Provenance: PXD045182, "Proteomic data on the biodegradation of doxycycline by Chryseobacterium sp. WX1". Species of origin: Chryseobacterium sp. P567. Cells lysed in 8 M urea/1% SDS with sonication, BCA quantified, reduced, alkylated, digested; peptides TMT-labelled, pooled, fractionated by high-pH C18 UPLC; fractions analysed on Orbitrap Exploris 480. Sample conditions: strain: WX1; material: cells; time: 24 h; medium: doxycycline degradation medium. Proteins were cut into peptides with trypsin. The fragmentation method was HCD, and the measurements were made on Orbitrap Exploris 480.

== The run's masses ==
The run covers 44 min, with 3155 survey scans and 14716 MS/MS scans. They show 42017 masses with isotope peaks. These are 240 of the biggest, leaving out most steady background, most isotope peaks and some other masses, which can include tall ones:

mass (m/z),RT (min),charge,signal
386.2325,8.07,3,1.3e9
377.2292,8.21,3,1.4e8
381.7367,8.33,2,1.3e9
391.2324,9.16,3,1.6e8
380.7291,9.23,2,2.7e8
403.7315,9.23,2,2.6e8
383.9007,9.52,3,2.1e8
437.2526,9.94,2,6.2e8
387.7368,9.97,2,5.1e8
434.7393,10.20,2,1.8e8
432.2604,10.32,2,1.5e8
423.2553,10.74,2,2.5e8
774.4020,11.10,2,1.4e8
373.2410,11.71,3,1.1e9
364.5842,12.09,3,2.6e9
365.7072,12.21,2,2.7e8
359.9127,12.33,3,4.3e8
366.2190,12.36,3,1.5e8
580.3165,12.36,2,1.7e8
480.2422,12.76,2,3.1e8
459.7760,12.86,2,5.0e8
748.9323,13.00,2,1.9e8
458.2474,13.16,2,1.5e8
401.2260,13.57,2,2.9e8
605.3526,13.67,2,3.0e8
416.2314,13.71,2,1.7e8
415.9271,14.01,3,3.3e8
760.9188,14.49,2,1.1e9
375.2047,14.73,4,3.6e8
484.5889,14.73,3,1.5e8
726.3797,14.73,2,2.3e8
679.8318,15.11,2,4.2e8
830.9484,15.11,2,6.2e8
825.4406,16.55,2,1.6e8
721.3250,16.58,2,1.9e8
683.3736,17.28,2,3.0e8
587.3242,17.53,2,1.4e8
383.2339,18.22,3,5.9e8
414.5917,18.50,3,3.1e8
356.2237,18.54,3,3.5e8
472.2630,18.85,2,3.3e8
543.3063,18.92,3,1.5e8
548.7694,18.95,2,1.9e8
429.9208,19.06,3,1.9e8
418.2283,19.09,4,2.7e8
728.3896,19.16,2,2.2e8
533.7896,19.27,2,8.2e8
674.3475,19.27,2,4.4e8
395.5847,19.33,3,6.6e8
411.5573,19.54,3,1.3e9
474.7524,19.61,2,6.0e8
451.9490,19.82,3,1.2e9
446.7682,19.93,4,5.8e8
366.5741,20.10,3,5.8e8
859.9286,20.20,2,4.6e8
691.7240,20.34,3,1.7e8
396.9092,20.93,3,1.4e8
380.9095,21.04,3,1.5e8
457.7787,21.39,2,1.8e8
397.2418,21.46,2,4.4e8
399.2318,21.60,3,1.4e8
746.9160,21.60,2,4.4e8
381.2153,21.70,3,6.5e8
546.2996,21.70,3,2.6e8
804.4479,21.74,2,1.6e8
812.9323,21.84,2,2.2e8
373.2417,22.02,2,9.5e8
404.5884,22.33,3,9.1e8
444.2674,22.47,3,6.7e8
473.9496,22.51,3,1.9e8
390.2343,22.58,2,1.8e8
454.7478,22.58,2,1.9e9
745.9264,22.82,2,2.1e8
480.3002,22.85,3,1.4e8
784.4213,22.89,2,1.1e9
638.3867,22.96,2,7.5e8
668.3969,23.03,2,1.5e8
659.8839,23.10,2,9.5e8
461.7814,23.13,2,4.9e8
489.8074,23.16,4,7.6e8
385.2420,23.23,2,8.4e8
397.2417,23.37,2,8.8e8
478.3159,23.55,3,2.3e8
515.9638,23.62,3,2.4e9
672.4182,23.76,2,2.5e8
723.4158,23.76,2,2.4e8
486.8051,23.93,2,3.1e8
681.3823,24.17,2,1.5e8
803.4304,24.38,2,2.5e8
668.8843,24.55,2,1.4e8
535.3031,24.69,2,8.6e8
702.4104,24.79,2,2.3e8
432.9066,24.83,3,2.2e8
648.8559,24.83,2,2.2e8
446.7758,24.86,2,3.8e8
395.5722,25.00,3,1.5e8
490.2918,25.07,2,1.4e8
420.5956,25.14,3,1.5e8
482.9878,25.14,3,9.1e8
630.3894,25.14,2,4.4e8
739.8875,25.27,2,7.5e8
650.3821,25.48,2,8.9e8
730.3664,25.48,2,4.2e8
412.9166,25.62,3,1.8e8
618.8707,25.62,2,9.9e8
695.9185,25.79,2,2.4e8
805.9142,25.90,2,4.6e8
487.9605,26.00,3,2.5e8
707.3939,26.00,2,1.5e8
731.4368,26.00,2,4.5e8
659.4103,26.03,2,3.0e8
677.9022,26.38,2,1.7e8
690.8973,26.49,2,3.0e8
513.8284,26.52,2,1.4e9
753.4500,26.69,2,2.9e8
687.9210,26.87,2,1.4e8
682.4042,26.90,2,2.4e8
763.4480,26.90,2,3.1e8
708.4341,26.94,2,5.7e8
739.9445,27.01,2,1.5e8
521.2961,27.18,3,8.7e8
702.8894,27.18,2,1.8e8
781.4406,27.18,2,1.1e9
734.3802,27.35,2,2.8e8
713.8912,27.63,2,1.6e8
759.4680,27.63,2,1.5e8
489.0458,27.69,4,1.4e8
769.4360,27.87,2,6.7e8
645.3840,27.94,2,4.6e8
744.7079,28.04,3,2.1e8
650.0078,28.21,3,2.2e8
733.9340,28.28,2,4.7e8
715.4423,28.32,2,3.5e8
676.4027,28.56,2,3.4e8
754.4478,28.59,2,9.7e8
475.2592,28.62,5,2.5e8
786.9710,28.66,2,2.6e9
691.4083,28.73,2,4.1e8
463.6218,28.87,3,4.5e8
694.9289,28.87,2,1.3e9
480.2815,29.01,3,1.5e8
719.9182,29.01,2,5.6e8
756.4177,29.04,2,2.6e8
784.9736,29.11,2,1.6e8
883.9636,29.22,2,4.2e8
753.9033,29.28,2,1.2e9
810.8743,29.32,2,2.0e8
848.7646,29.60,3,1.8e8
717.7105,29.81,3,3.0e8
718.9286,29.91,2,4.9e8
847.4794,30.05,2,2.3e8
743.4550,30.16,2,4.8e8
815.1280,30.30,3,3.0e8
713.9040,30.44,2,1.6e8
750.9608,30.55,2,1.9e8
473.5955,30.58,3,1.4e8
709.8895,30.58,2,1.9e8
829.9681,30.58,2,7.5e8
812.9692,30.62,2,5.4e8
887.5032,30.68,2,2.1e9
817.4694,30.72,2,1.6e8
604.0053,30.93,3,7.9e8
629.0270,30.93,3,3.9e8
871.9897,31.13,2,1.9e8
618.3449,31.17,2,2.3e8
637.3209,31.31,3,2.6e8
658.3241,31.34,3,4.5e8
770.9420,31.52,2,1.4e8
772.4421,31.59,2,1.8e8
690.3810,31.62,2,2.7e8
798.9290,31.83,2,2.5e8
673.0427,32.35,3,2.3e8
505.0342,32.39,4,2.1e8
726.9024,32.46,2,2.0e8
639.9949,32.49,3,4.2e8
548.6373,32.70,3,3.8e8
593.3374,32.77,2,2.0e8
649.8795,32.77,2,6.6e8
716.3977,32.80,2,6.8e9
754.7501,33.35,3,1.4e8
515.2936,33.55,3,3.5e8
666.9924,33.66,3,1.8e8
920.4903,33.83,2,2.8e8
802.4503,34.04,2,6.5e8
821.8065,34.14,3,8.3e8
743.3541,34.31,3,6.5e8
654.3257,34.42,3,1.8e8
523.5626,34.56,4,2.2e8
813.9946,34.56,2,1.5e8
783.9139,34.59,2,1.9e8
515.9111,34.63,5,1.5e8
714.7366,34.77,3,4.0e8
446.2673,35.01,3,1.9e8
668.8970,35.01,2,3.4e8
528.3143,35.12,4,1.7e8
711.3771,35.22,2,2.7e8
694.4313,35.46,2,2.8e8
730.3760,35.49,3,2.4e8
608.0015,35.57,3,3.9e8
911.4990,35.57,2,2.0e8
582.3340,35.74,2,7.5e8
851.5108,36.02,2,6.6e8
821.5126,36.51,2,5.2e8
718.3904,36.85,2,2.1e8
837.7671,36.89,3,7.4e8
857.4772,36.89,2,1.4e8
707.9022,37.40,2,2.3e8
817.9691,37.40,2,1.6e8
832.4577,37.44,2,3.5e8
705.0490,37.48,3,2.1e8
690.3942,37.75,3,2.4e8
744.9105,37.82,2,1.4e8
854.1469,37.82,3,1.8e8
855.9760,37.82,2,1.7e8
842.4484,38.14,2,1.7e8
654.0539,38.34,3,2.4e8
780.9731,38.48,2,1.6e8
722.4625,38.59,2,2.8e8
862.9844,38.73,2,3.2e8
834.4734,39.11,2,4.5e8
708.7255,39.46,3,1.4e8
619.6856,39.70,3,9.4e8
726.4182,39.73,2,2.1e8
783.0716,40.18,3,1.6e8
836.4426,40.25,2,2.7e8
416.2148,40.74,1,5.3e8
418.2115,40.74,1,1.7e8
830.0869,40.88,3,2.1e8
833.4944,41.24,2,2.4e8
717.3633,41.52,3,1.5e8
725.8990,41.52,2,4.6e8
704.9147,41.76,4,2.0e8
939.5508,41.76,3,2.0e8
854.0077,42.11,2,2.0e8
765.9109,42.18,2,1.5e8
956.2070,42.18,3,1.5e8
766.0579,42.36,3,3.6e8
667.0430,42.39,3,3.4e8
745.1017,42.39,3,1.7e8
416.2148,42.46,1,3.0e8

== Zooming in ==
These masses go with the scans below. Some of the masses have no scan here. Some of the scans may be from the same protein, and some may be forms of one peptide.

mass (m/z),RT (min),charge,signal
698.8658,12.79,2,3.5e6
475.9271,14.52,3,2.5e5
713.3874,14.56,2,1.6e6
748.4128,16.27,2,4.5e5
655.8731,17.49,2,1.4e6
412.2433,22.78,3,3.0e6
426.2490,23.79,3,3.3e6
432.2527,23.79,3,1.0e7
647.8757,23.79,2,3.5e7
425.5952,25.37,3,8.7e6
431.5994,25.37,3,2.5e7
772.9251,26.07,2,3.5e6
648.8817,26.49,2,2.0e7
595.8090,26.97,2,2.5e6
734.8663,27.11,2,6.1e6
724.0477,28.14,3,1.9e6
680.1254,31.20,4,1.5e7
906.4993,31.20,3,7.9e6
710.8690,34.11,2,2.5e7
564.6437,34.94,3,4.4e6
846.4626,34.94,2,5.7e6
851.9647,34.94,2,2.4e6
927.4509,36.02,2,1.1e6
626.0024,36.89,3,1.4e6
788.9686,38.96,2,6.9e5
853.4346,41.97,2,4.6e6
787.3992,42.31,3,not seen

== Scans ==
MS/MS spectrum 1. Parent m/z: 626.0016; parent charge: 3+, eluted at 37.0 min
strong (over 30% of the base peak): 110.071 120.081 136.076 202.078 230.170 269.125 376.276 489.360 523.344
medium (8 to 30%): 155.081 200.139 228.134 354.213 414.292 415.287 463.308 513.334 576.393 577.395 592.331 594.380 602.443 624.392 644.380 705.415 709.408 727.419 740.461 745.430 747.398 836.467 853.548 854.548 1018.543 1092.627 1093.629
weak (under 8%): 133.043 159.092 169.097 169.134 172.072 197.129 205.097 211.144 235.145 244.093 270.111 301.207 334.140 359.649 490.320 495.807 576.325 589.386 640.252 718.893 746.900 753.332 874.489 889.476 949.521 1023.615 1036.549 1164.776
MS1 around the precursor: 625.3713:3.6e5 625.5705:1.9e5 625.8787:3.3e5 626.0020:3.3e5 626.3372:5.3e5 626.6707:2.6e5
Candidates: {"[TMT6plex]-AITETFGSMDAFK[TMT6plex]": 0.99}
Peak assignments:
m/z 376.276: y(1)
m/z 523.344: y(2)
m/z 594.380: y(3)
m/z 709.408: y(4)
m/z 301.207: b(1)
m/z 414.292: b(2)
m/z 644.380: b(4)
m/z 745.430: b(5)
m/z 949.521: b(7)
m/z 1036.549: b(8)
m/z 727.419: b(5)-H2O
m/z 874.489: b(6)-H2O
m/z 1018.543: b(8)-H2O
m/z 334.140: internal-DAF
m/z 120.081: Imm-F
m/z 230.170: tag ion

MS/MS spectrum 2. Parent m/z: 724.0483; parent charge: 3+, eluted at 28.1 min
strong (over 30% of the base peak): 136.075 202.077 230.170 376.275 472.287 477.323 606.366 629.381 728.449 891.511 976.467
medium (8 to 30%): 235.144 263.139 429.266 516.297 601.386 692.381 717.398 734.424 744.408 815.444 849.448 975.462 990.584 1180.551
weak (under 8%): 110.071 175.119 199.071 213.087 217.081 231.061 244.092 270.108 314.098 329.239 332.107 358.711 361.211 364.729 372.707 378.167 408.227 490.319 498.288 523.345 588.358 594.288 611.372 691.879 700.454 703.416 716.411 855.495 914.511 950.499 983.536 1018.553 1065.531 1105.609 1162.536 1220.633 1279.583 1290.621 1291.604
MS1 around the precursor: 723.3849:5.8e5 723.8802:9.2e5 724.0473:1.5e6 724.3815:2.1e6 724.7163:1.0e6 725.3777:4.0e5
Candidates: {"[TMT6plex]-AQSIVYVDDTDQETK[TMT6plex]": 0.99}
Peak assignments:
m/z 376.275: y(1)
m/z 477.323: y(2)
m/z 606.366: y(3)
m/z 734.424: y(4)
m/z 849.448: y(5)
m/z 950.499: y(6)
m/z 1065.531: y(7)
m/z 1180.551: y(8)
m/z 429.266: b(2)
m/z 516.297: b(3)
m/z 629.381: b(4)
m/z 728.449: b(5)
m/z 891.511: b(6)
m/z 990.584: b(7)
m/z 1105.609: b(8)
m/z 1220.633: b(9)
m/z 588.358: y(3)-H2O
m/z 716.411: y(4)-H2O
m/z 717.398: y(4)-NH3
m/z 358.711: y(4)-H2O²⁺
m/z 1162.536: y(8)-H2O
m/z 498.288: b(3)-H2O
m/z 611.372: b(4)-H2O
m/z 601.386: a(4)
m/z 700.454: a(5)
m/z 199.071: internal-DT-H2O
m/z 217.081: internal-DT
m/z 231.061: internal-DD
m/z 235.144: internal-VY-CO
m/z 244.092: internal-DQ
m/z 263.139: internal-VY
m/z 314.098: internal-DDT-H2O
m/z 332.107: internal-DDT
m/z 378.167: internal-YVD
m/z 136.075: Imm-Y
m/z 230.170: tag ion

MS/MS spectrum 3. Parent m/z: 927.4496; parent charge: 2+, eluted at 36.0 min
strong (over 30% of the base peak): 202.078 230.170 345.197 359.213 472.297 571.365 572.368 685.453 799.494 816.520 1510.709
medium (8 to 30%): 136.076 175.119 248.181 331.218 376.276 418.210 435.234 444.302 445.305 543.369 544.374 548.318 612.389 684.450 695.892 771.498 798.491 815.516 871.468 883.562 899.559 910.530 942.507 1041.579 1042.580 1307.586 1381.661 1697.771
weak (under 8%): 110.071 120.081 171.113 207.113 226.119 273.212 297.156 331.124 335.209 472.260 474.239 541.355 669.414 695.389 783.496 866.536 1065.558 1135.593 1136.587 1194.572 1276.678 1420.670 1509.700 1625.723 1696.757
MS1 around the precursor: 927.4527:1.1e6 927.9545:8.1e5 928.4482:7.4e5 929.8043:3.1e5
Candidates: {"[TMT6plex]-N[Deamidated]EWGMTVEEIPYR": 0.70, "something unlisted": 0.30}
Peak assignments:
m/z 175.119: y(1)
m/z 435.234: y(3)
m/z 548.318: y(4)
m/z 1194.572: y(10)
m/z 1509.700: y(12)
m/z 345.197: b(1)
m/z 474.239: b(2)
m/z 418.210: y(3)-NH3
m/z 136.076: Imm-Y
m/z 230.170: tag ion

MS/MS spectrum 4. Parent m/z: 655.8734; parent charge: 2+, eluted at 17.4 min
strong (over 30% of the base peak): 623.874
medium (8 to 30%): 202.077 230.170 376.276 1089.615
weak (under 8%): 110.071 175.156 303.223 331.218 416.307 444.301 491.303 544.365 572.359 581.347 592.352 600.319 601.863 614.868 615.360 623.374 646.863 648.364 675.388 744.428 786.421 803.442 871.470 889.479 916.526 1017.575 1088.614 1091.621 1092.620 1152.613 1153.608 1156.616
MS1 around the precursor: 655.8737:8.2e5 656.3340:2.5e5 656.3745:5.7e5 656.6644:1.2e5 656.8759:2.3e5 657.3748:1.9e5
Candidates: {"[TMT6plex]-TLQM[Oxidation]TDK[TMT6plex]": 0.99}
Peak assignments:
m/z 376.276: y(1)
m/z 491.303: y(2)
m/z 592.352: y(3)
m/z 331.218: b(1)
m/z 444.301: b(2)
m/z 572.359: b(3)
m/z 675.388: y(4)-CH4SO
m/z 803.442: y(5)-CH4SO
m/z 916.526: y(6)-CH4SO
m/z 871.470: b(6)-CH4SO
m/z 303.223: a(1)
m/z 416.307: a(2)
m/z 544.365: a(3)
m/z 623.874: p-CH4SO²⁺
m/z 646.863: p-H2O²⁺
m/z 230.170: tag ion

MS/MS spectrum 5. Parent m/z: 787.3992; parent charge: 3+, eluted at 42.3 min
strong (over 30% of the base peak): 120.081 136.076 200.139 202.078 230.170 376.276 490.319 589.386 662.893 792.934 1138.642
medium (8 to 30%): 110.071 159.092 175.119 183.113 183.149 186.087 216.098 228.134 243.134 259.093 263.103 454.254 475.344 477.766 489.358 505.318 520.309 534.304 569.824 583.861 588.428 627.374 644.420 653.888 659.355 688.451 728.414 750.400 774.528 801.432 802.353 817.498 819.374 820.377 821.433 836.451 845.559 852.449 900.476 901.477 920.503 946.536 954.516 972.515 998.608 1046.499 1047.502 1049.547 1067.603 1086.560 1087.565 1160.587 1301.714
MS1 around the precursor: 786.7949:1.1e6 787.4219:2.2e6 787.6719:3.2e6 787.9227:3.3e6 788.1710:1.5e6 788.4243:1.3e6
Candidates: {"[TMT6plex]-SLNDEIAN[Deamidated]ILN[Deamidated]ISYDAAHR": 0.55, "[TMT6plex]-SLNDEIANILN[Deamidated]ISYDAAHR isolated at M+1": 0.20, "something unlisted": 0.25}
Deamidation and a 13C precursor both add about 1 Da.
Peak assignments under the best match:
m/z 175.119: y(1)
m/z 454.254: y(4)
m/z 819.374: y(7)
m/z 1047.502: y(9)
m/z 1160.587: y(10)
m/z 659.355: b(4)
m/z 901.477: b(6)
m/z 972.515: b(7)
m/z 1087.565: b(8)
m/z 802.353: y(7)-NH3
m/z 954.516: b(7)-H2O
m/z 110.071: Imm-H
m/z 136.076: Imm-Y
m/z 230.170: tag ion

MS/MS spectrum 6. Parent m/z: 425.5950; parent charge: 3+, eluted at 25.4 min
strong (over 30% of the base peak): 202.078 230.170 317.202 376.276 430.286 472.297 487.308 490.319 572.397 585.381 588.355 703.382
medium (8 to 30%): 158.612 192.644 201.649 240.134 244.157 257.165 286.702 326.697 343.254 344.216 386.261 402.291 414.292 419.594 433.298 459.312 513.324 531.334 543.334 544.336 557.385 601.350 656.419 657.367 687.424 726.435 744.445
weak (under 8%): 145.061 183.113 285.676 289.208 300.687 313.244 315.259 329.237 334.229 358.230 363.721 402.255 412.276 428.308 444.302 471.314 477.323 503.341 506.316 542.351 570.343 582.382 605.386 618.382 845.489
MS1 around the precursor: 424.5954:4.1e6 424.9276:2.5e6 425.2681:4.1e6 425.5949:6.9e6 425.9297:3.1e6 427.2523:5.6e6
Candidates: {"[TMT6plex]-SITGDIT[Dehydrated]K[TMT6plex]": 0.85, "something unlisted": 0.15}
Peak assignments:
m/z 376.276: y(1)
m/z 459.312: y(2)
m/z 572.397: y(3)
m/z 286.702: y(3)²⁺
m/z 687.424: y(4)
m/z 344.216: y(4)²⁺
m/z 744.445: y(5)
m/z 845.489: y(6)
m/z 317.202: b(1)
m/z 430.286: b(2)
m/z 531.334: b(3)
m/z 588.355: b(4)
m/z 703.382: b(5)
m/z 726.435: y(5)-H2O
m/z 363.721: y(5)-H2O²⁺
m/z 412.276: b(2)-H2O
m/z 513.324: b(3)-H2O
m/z 570.343: b(4)-H2O
m/z 289.208: a(1)
m/z 402.291: a(2)
m/z 503.341: a(3)
m/z 419.594: p-H2O³⁺
m/z 230.170: tag ion

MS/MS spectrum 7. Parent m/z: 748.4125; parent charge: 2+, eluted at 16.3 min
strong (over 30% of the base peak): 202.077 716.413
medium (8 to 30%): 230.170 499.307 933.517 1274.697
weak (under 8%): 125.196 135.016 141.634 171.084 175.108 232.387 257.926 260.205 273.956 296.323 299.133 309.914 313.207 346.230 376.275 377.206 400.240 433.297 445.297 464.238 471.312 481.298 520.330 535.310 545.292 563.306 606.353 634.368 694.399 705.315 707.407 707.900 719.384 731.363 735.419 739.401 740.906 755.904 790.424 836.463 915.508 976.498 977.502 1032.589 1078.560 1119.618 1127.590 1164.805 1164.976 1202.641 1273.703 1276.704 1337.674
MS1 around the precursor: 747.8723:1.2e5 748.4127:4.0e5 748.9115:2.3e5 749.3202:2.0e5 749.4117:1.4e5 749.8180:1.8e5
Candidates: {"[TMT6plex]-M[Oxidation]SVPTTNSGK[TMT6plex]": 0.99}
Peak assignments:
m/z 376.275: y(1)
m/z 433.297: y(2)
m/z 520.330: y(3)
m/z 634.368: y(4)
m/z 735.419: y(5)
m/z 836.463: y(6)
m/z 933.517: y(7)
m/z 1032.589: y(8)
m/z 1119.618: y(9)
m/z 377.206: b(1)
m/z 464.238: b(2)
m/z 563.306: b(3)
m/z 976.498: b(7)
m/z 915.508: y(7)-H2O
m/z 400.240: b(2)-CH4SO
m/z 499.307: b(3)-CH4SO
m/z 545.292: b(3)-H2O
m/z 535.310: a(3)
m/z 716.413: p-CH4SO²⁺
m/z 739.401: p-H2O²⁺
m/z 230.170: tag ion

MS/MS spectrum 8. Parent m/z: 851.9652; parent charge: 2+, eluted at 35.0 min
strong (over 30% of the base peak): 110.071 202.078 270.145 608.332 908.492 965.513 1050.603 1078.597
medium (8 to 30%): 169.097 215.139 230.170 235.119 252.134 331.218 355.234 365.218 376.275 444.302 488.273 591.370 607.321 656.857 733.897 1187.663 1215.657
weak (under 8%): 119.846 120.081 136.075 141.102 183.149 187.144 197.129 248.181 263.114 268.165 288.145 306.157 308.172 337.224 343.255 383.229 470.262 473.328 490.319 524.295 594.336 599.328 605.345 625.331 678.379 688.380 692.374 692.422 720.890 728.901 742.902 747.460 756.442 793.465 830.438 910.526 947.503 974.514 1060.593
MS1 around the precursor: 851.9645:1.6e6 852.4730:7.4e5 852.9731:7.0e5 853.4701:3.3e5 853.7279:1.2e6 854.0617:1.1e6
Candidates: {"[TMT6plex]-TIFTTDGIHPATLS": 0.99}
Peak assignments:
m/z 488.273: y(5)
m/z 625.331: y(6)
m/z 331.218: b(1)
m/z 444.302: b(2)
m/z 591.370: b(3)
m/z 692.422: b(4)
m/z 793.465: b(5)
m/z 908.492: b(6)
m/z 965.513: b(7)
m/z 1078.597: b(8)
m/z 1215.657: b(9)
m/z 608.332: b(9)²⁺
m/z 656.857: b(10)²⁺
m/z 692.374: b(11)²⁺
m/z 742.902: b(12)²⁺
m/z 470.262: y(5)-H2O
m/z 607.321: y(6)-H2O
m/z 947.503: b(7)-H2O
m/z 1060.593: b(8)-H2O
m/z 599.328: b(9)-H2O²⁺
m/z 733.897: b(12)-H2O²⁺
m/z 1050.603: a(8)
m/z 1187.663: a(9)
m/z 141.102: internal-PA-CO
m/z 169.097: internal-PA
m/z 187.144: internal-TL-CO
m/z 197.129: internal-TL-H2O
m/z 215.139: internal-TL
m/z 235.119: internal-HP
m/z 252.134: internal-PAT-H2O
m/z 270.145: internal-PAT
m/z 306.157: internal-HPA
m/z 308.172: internal-GIH
m/z 383.229: internal-PATL
m/z 110.071: Imm-H
m/z 120.081: Imm-F
m/z 230.170: tag ion

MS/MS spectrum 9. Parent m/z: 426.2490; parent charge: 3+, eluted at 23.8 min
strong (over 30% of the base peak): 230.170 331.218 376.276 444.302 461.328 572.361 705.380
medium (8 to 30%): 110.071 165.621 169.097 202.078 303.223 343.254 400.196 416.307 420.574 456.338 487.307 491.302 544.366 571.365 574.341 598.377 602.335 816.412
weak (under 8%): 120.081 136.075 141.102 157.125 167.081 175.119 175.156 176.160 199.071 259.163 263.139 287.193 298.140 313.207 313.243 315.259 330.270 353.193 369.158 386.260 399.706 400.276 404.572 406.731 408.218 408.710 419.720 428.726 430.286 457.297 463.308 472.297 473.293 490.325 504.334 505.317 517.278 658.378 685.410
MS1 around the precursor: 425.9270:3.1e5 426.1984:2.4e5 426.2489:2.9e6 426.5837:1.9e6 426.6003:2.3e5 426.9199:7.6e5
Relative to scan 4, this peptide measures about 34.01 Da lighter. Shared peaks include scan 4's b(1), b(2), b(3), y(1) and y(2).
Candidates: {"[TMT6plex]-TLQMT[Dehydrated]DK[TMT6plex]": 0.90}
Peak assignments:
m/z 376.276: y(1)
m/z 491.302: y(2)
m/z 574.341: y(3)
m/z 705.380: y(4)
m/z 353.193: y(4)²⁺
m/z 331.218: b(1)
m/z 444.302: b(2)
m/z 572.361: b(3)
m/z 473.293: y(2)-H2O
m/z 816.412: y(5)-NH3
m/z 408.218: y(5)-H2O²⁺
m/z 408.710: y(5)-NH3²⁺
m/z 303.223: a(1)
m/z 416.307: a(2)
m/z 544.366: a(3)
m/z 420.574: p-NH3³⁺
m/z 199.071: internal-T[Dehydrated]D
m/z 230.170: tag ion

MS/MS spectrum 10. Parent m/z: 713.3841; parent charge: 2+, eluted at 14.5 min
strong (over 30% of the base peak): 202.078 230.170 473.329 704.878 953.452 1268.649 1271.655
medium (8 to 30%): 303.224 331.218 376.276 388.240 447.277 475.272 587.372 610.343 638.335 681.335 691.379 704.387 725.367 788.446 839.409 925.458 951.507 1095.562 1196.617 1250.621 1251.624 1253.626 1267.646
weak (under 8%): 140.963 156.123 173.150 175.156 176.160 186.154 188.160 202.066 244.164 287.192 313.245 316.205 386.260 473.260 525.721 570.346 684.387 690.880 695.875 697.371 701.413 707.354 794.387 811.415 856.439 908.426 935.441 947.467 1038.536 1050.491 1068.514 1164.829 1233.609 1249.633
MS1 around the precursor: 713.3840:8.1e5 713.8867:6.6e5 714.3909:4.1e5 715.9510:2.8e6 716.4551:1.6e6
Candidates: {"[TMT6plex]-TGSYSNNPK[TMT6plex]": 0.90}
Peak assignments:
m/z 376.276: y(1)
m/z 473.329: y(2)
m/z 587.372: y(3)
m/z 701.413: y(4)
m/z 788.446: y(5)
m/z 951.507: y(6)
m/z 1038.536: y(7)
m/z 1095.562: y(8)
m/z 331.218: b(1)
m/z 388.240: b(2)
m/z 475.272: b(3)
m/z 638.335: b(4)
m/z 725.367: b(5)
m/z 839.409: b(6)
m/z 953.452: b(7)
m/z 570.346: y(3)-NH3
m/z 684.387: y(4)-NH3
m/z 707.354: b(5)-H2O
m/z 935.441: b(7)-H2O
m/z 303.224: a(1)
m/z 447.277: a(3)
m/z 610.343: a(4)
m/z 697.371: a(5)
m/z 811.415: a(6)
m/z 925.458: a(7)
m/z 704.387: p-H2O²⁺
m/z 704.878: p-NH3²⁺
m/z 230.170: tag ion

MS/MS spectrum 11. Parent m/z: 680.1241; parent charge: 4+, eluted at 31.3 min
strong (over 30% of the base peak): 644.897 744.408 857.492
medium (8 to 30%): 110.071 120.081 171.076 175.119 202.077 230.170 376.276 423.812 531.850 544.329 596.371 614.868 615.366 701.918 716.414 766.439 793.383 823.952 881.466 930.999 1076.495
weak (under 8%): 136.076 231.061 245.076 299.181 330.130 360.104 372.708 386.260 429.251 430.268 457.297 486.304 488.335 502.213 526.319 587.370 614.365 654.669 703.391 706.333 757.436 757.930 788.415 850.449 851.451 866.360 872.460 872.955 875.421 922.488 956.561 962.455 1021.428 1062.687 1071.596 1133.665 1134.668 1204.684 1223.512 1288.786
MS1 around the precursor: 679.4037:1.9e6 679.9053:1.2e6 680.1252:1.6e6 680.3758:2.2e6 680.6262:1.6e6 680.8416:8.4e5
Candidates: {"[TMT6plex]-GVASAEIVDDENPESELK[TMT6plex]K[TMT6plex]": 0.99}
Peak assignments:
m/z 376.276: y(1)
m/z 423.812: y(3)²⁺
m/z 488.335: y(4)²⁺
m/z 1062.687: y(5)
m/z 531.850: y(5)²⁺
m/z 596.371: y(6)²⁺
m/z 1288.786: y(7)
m/z 644.897: y(7)²⁺
m/z 430.268: y(7)³⁺
m/z 701.918: y(8)²⁺
m/z 766.439: y(9)²⁺
m/z 823.952: y(10)²⁺
m/z 881.466: y(11)²⁺
m/z 930.999: y(12)²⁺
m/z 386.260: b(2)
m/z 457.297: b(3)
m/z 544.329: b(4)
m/z 615.366: b(5)
m/z 744.408: b(6)
m/z 857.492: b(7)
m/z 956.561: b(8)
m/z 1071.596: b(9)
m/z 587.370: y(6)-H2O²⁺
m/z 757.436: y(9)-H2O²⁺
m/z 757.930: y(9)-NH3²⁺
m/z 872.460: y(11)-H2O²⁺
m/z 872.955: y(11)-NH3²⁺
m/z 922.488: y(12)-NH3²⁺
m/z 526.319: b(4)-H2O
m/z 716.414: a(6)
m/z 231.061: internal-DD
m/z 245.076: internal-DE
m/z 330.130: internal-VDD
m/z 360.104: internal-DDE
m/z 230.170: tag ion

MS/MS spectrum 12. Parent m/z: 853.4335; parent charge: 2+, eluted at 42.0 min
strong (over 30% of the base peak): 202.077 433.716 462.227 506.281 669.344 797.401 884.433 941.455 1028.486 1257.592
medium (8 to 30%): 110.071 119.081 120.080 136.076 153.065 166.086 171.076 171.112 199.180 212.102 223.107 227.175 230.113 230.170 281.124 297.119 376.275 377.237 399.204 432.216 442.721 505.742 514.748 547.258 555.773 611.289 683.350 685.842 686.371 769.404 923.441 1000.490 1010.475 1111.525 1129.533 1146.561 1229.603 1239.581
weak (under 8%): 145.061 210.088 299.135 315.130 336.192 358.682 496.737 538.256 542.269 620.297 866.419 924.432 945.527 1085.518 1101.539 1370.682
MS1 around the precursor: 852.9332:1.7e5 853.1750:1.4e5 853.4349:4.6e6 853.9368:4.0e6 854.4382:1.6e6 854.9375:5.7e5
Candidates: {"[TMT6plex]-FEYQSGSTQLLGF": 0.99}
Peak assignments:
m/z 166.086: y(1)
m/z 223.107: y(2)
m/z 336.192: y(3)
m/z 377.237: b(1)
m/z 506.281: b(2)
m/z 669.344: b(3)
m/z 797.401: b(4)
m/z 884.433: b(5)
m/z 941.455: b(6)
m/z 1028.486: b(7)
m/z 1129.533: b(8)
m/z 1257.592: b(9)
m/z 1370.682: b(10)
m/z 866.419: b(5)-H2O
m/z 923.441: b(6)-H2O
m/z 924.432: b(6)-NH3
m/z 1010.475: b(7)-H2O
m/z 1111.525: b(8)-H2O
m/z 1239.581: b(9)-H2O
m/z 769.404: a(4)
m/z 1000.490: a(7)
m/z 1101.539: a(8)
m/z 1229.603: a(9)
m/z 145.061: internal-SG
m/z 171.112: internal-LG
m/z 199.180: internal-LL-CO
m/z 212.102: internal-TQ-H2O
m/z 227.175: internal-LL
m/z 230.113: internal-TQ
m/z 120.080: Imm-F
m/z 136.076: Imm-Y
m/z 230.170: tag ion

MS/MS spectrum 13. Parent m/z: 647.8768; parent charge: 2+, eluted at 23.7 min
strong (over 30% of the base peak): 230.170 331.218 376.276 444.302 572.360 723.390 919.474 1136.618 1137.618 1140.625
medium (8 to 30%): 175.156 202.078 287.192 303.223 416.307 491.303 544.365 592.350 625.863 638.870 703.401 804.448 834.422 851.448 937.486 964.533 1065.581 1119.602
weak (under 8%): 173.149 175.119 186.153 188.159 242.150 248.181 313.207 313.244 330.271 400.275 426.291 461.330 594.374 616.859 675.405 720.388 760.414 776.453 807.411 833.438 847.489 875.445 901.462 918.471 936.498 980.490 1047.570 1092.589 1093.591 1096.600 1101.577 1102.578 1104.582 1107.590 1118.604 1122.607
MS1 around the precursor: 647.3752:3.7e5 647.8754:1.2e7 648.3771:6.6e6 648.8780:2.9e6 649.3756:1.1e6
Compared with scan 4, this peptide measures about 15.99 Da lighter. Recurring here: scan 4's b(1), b(2), b(3), y(1), y(2) and y(3).
Candidates: {"[TMT6plex]-TLQMTDK[TMT6plex]": 0.95}
Peak assignments:
m/z 376.276: y(1)
m/z 491.303: y(2)
m/z 592.350: y(3)
m/z 723.390: y(4)
m/z 851.448: y(5)
m/z 964.533: y(6)
m/z 331.218: b(1)
m/z 444.302: b(2)
m/z 572.360: b(3)
m/z 703.401: b(4)
m/z 804.448: b(5)
m/z 919.474: b(6)
m/z 833.438: y(5)-H2O
m/z 834.422: y(5)-NH3
m/z 426.291: b(2)-H2O
m/z 901.462: b(6)-H2O
m/z 303.223: a(1)
m/z 416.307: a(2)
m/z 544.365: a(3)
m/z 675.405: a(4)
m/z 776.453: a(5)
m/z 638.870: p-H2O²⁺
m/z 242.150: internal-LQ
m/z 230.170: tag ion

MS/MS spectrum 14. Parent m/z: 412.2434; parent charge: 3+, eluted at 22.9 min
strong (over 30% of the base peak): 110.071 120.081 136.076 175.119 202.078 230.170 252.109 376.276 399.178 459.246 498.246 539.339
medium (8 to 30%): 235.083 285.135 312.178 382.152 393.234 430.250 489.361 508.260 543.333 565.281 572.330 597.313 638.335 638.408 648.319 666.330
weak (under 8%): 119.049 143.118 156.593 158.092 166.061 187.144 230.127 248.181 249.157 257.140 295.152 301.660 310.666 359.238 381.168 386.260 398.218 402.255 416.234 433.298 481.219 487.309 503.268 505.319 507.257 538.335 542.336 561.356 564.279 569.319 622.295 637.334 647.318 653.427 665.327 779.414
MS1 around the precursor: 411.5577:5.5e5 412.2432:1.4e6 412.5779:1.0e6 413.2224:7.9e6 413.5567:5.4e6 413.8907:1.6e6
Candidates: {"NHFVVVYK[TMT6plex]": 0.99}
Peak assignments:
m/z 376.276: y(1)
m/z 539.339: y(2)
m/z 638.408: y(3)
m/z 252.109: b(2)
m/z 399.178: b(3)
m/z 498.246: b(4)
m/z 597.313: b(5)
m/z 235.083: b(2)-NH3
m/z 381.168: b(3)-H2O
m/z 382.152: b(3)-NH3
m/z 481.219: b(4)-NH3
m/z 569.319: a(5)
m/z 257.140: internal-HF-CO
m/z 285.135: internal-HF
m/z 110.071: Imm-H
m/z 120.081: Imm-F
m/z 136.076: Imm-Y
m/z 230.170: tag ion

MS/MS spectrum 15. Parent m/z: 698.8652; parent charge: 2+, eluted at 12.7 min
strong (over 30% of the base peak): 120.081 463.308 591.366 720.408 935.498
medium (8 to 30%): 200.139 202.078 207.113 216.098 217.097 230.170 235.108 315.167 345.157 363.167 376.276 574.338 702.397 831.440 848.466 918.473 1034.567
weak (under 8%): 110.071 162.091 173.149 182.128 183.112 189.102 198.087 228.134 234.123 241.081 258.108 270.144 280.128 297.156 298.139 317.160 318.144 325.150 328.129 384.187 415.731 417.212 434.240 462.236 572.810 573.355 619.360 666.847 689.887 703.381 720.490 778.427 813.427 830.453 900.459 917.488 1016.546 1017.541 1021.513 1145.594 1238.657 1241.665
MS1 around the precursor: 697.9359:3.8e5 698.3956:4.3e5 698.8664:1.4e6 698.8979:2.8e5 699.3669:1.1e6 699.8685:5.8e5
Candidates: {"FSQVSQEQSK[TMT6plex]": 0.99}
Peak assignments:
m/z 376.276: y(1)
m/z 463.308: y(2)
m/z 591.366: y(3)
m/z 720.408: y(4)
m/z 848.466: y(5)
m/z 935.498: y(6)
m/z 1034.567: y(7)
m/z 235.108: b(2)
m/z 363.167: b(3)
m/z 462.236: b(4)
m/z 573.355: y(3)-H2O
m/z 574.338: y(3)-NH3
m/z 702.397: y(4)-H2O
m/z 703.381: y(4)-NH3
m/z 830.453: y(5)-H2O
m/z 831.440: y(5)-NH3
m/z 415.731: y(5)-H2O²⁺
m/z 917.488: y(6)-H2O
m/z 918.473: y(6)-NH3
m/z 1017.541: y(7)-NH3
m/z 1145.594: y(8)-NH3
m/z 572.810: y(8)-H2O²⁺
m/z 217.097: b(2)-H2O
m/z 345.157: b(3)-H2O
m/z 207.113: a(2)
m/z 434.240: a(4)
m/z 198.087: internal-SQ-H2O
m/z 200.139: internal-QV-CO
m/z 216.098: internal-SQ
m/z 228.134: internal-QV
m/z 258.108: internal-QE
m/z 297.156: internal-SQV-H2O
m/z 315.167: internal-SQV
m/z 120.081: Imm-F
m/z 230.170: tag ion

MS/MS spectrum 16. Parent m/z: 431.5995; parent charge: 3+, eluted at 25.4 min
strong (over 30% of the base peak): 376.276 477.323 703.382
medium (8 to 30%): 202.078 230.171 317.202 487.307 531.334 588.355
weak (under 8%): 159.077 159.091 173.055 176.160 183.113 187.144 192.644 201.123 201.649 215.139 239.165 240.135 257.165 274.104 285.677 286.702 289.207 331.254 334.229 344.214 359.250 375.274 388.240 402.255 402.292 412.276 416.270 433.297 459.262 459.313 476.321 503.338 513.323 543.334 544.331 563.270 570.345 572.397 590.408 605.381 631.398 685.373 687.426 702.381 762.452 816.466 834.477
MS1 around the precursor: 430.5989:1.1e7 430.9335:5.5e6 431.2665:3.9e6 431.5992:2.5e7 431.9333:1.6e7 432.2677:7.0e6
Relative to scan 6, this peptide measures about 18.01 Da heavier. Recurring here: scan 6's b(1), b(3), b(4), b(5) and y(1). Moved by the same mass: scan 6's y(2) to 477.323, y(3) to 590.408, y(5) to 762.452.
Candidates: {"[TMT6plex]-SITGDITK[TMT6plex]": 0.98}
Peak assignments:
m/z 376.276: y(1)
m/z 477.323: y(2)
m/z 239.165: y(2)²⁺
m/z 590.408: y(3)
m/z 762.452: y(5)
m/z 317.202: b(1)
m/z 531.334: b(3)
m/z 588.355: b(4)
m/z 703.382: b(5)
m/z 816.466: b(6)
m/z 359.250: y(1)-NH3
m/z 459.313: y(2)-H2O
m/z 572.397: y(3)-H2O
m/z 286.702: y(3)-H2O²⁺
m/z 687.426: y(4)-H2O
m/z 344.214: y(4)-H2O²⁺
m/z 412.276: b(2)-H2O
m/z 513.323: b(3)-H2O
m/z 570.345: b(4)-H2O
m/z 685.373: b(5)-H2O
m/z 289.207: a(1)
m/z 402.292: a(2)
m/z 503.338: a(3)
m/z 159.077: internal-TG
m/z 173.055: internal-GD
m/z 187.144: internal-IT-CO
m/z 215.139: internal-IT
m/z 274.104: internal-TGD
m/z 230.171: tag ion

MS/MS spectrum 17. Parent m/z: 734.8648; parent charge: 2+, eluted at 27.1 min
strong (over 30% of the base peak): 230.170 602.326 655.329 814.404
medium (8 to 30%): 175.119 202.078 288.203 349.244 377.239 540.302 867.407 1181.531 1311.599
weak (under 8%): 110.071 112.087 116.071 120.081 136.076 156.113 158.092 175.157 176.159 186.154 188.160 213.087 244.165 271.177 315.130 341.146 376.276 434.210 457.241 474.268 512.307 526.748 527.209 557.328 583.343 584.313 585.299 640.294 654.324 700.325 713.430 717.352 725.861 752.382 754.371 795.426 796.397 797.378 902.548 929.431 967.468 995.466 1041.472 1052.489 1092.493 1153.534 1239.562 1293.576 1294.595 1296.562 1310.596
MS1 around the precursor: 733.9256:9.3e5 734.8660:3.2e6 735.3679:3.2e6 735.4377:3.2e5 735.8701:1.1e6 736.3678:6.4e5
Candidates: {"[TMT6plex]-FYDPDQGEIR": 0.99}
Peak assignments:
m/z 175.119: y(1)
m/z 288.203: y(2)
m/z 474.268: y(4)
m/z 602.326: y(5)
m/z 717.352: y(6)
m/z 814.404: y(7)
m/z 929.431: y(8)
m/z 1092.493: y(9)
m/z 377.239: b(1)
m/z 540.302: b(2)
m/z 655.329: b(3)
m/z 752.382: b(4)
m/z 867.407: b(5)
m/z 995.466: b(6)
m/z 1052.489: b(7)
m/z 1181.531: b(8)
m/z 158.092: y(1)-NH3
m/z 271.177: y(2)-NH3
m/z 457.241: y(4)-NH3
m/z 584.313: y(5)-H2O
m/z 585.299: y(5)-NH3
m/z 700.325: y(6)-NH3
m/z 796.397: y(7)-H2O
m/z 797.378: y(7)-NH3
m/z 349.244: a(1)
m/z 512.307: a(2)
m/z 967.468: a(6)
m/z 1153.534: a(8)
m/z 725.861: p-H2O²⁺
m/z 213.087: internal-DP
m/z 315.130: internal-QGE
m/z 341.146: internal-PDQ
m/z 527.209: internal-PDQGE
m/z 640.294: internal-PDQGEI
m/z 112.087: Imm-R-NH3
m/z 120.081: Imm-F
m/z 136.076: Imm-Y
m/z 230.170: tag ion

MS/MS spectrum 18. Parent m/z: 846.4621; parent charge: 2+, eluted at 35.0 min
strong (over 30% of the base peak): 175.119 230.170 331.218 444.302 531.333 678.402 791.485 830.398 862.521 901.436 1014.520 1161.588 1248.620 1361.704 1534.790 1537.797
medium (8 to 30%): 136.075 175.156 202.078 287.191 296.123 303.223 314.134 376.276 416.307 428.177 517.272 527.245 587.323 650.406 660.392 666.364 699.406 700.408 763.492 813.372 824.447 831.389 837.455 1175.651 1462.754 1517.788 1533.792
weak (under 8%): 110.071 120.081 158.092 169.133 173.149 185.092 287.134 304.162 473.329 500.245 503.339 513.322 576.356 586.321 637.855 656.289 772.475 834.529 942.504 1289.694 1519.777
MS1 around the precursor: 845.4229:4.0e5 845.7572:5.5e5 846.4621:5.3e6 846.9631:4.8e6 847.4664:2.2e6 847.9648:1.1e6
Candidates: {"[TMT6plex]-TLSFLAPSENVER": 0.99}
Peak assignments:
m/z 175.119: y(1)
m/z 304.162: y(2)
m/z 517.272: y(4)
m/z 830.398: y(7)
m/z 901.436: y(8)
m/z 1014.520: y(9)
m/z 1161.588: y(10)
m/z 1248.620: y(11)
m/z 1361.704: y(12)
m/z 331.218: b(1)
m/z 444.302: b(2)
m/z 531.333: b(3)
m/z 678.402: b(4)
m/z 791.485: b(5)
m/z 862.521: b(6)
m/z 1175.651: b(9)
m/z 1289.694: b(10)
m/z 158.092: y(1)-NH3
m/z 287.134: y(2)-NH3
m/z 500.245: y(4)-NH3
m/z 813.372: y(7)-NH3
m/z 513.322: b(3)-H2O
m/z 660.392: b(4)-H2O
m/z 303.223: a(1)
m/z 416.307: a(2)
m/z 503.339: a(3)
m/z 650.406: a(4)
m/z 763.492: a(5)
m/z 834.529: a(6)
m/z 837.455: p-H2O²⁺
m/z 185.092: internal-PS
m/z 296.123: internal-PSE-H2O
m/z 314.134: internal-PSE
m/z 428.177: internal-PSEN
m/z 527.245: internal-PSENV
m/z 656.289: internal-PSENVE
m/z 120.081: Imm-F
m/z 230.170: tag ion

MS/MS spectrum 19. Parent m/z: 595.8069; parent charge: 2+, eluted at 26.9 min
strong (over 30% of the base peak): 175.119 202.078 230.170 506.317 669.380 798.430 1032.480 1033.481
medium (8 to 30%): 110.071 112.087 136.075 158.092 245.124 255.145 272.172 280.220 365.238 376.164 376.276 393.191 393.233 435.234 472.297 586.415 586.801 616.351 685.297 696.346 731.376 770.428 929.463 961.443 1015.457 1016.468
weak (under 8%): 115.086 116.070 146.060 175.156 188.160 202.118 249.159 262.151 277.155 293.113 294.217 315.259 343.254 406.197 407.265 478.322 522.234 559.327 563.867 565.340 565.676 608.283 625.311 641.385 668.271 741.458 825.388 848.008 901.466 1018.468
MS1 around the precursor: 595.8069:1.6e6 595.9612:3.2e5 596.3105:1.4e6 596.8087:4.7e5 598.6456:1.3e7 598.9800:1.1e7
Candidates: {"[TMT6plex]-YLYEMSR": 0.99}
Peak assignments:
m/z 175.119: y(1)
m/z 262.151: y(2)
m/z 393.191: y(3)
m/z 522.234: y(4)
m/z 685.297: y(5)
m/z 393.233: b(1)
m/z 506.317: b(2)
m/z 669.380: b(3)
m/z 798.430: b(4)
m/z 929.463: b(5)
m/z 158.092: y(1)-NH3
m/z 245.124: y(2)-NH3
m/z 376.164: y(3)-NH3
m/z 668.271: y(5)-NH3
m/z 365.238: a(1)
m/z 478.322: a(2)
m/z 641.385: a(3)
m/z 770.428: a(4)
m/z 901.466: a(5)
m/z 586.801: p-H2O²⁺
m/z 249.159: internal-LY-CO
m/z 277.155: internal-LY
m/z 293.113: internal-YE
m/z 406.197: internal-LYE
m/z 112.087: Imm-R-NH3
m/z 136.075: Imm-Y
m/z 230.170: tag ion

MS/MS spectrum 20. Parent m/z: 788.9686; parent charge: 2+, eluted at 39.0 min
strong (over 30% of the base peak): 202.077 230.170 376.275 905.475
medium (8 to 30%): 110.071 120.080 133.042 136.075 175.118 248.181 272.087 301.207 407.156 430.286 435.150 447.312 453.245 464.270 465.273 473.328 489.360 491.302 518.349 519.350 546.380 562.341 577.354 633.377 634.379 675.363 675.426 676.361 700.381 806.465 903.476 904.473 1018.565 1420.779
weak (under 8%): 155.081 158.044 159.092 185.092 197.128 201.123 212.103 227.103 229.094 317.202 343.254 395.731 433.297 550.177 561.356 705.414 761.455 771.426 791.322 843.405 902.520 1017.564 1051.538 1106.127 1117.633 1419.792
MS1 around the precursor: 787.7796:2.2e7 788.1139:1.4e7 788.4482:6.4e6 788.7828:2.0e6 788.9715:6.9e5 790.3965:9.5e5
Candidates: unidentified

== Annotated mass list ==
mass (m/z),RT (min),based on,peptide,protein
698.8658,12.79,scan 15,FSQVSQEQSK[TMT6plex],Peptidase domain-containing ABC transporter (A0A411DSP6)
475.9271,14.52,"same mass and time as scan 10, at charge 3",[TMT6plex]-TGSYSNNPK[TMT6plex],Class C beta-lactamase-related serine hydrolase (A0A411DRH8)
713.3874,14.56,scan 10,[TMT6plex]-TGSYSNNPK[TMT6plex],Class C beta-lactamase-related serine hydrolase (A0A411DRH8)
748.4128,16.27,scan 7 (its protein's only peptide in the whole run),[TMT6plex]-M[Oxidation]SVPTTNSGK[TMT6plex],HlyD family efflux transporter periplasmic adaptor subunit (A0A411DSM0) (rests on one peptide)
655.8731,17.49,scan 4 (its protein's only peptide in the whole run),[TMT6plex]-TLQM[Oxidation]TDK[TMT6plex],DUF1599 domain-containing protein (A0AAD1DY31) (rests on one peptide)
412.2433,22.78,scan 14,NHFVVVYK[TMT6plex],Peptidase domain-containing ABC transporter (A0A411DSP6)
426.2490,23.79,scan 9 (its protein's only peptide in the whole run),[TMT6plex]-TLQMT[Dehydrated]DK[TMT6plex],DUF1599 domain-containing protein (A0AAD1DY31) (rests on one peptide)
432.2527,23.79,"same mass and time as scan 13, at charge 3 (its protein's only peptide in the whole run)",[TMT6plex]-TLQMTDK[TMT6plex],DUF1599 domain-containing protein (A0AAD1DY31) (rests on one peptide)
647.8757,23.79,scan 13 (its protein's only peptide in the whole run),[TMT6plex]-TLQMTDK[TMT6plex],DUF1599 domain-containing protein (A0AAD1DY31) (rests on one peptide)
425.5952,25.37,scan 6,[TMT6plex]-SITGDIT[Dehydrated]K[TMT6plex],rplO
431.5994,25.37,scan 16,[TMT6plex]-SITGDITK[TMT6plex],rplO
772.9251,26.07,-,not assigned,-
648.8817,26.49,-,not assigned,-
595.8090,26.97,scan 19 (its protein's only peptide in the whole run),[TMT6plex]-YLYEMSR,Crp/Fnr family transcriptional regulator (A0A411DQ91) (rests on one peptide)
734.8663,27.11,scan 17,[TMT6plex]-FYDPDQGEIR,Peptidase domain-containing ABC transporter (A0A411DSP6)
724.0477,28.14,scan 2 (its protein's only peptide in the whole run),[TMT6plex]-AQSIVYVDDTDQETK[TMT6plex],Organic solvent tolerance protein OstA (A0A411DJX8) (rests on one peptide)
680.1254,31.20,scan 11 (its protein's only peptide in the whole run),[TMT6plex]-GVASAEIVDDENPESELK[TMT6plex]K[TMT6plex],Uncharacterized protein (A0A411DJ57) (rests on one peptide)
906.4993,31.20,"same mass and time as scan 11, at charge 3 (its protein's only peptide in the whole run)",[TMT6plex]-GVASAEIVDDENPESELK[TMT6plex]K[TMT6plex],Uncharacterized protein (A0A411DJ57) (rests on one peptide)
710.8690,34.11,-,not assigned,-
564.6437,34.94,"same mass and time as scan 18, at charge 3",[TMT6plex]-TLSFLAPSENVER,M14 family zinc carboxypeptidase (A0AAJ1R423)
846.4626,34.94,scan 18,[TMT6plex]-TLSFLAPSENVER,M14 family zinc carboxypeptidase (A0AAJ1R423)
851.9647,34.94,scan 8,[TMT6plex]-TIFTTDGIHPATLS,M14 family zinc carboxypeptidase (A0AAJ1R423)
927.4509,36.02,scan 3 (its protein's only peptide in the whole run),[TMT6plex]-N[Deamidated]EWGMTVEEIPYR (uncertain),"arginine deiminase (A0A0N0ZUU9), if the peptide is right (rests on one peptide)"
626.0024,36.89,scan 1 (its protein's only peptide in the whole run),[TMT6plex]-AITETFGSMDAFK[TMT6plex],Superoxide dismutase (A0A411DNS1) (rests on one peptide)
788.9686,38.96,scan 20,not assigned,-
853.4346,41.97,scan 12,[TMT6plex]-FEYQSGSTQLLGF,Class C beta-lactamase-related serine hydrolase (A0A411DRH8)
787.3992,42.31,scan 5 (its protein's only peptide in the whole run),[TMT6plex]-SLNDEIAN[Deamidated]ILN[Deamidated]ISYDAAHR (uncertain),"Uncharacterized protein (A0A0N0IU64), if the peptide is right (rests on one peptide)"

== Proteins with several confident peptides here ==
- Scans 8 and 18: 2 peptides of M14 family zinc carboxypeptidase (QX233_09455, A0AAJ1R423, Chryseobacterium gambrini). These scans cover residues 158-181 of its 369 residues.
- Scans 10 and 12: 2 peptides of Class C beta-lactamase-related serine hydrolase (EU348_17950, A0A411DRH8, Chryseobacterium indologenes). These scans cover residues 209-221 and 348-356 of its 377 residues.
- Scans 14, 15 and 17: 3 peptides of Peptidase domain-containing ABC transporter (EU348_20235, A0A411DSP6, Chryseobacterium indologenes). These scans cover residues 89-96, 344-353 and 540-549 of its 731 residues.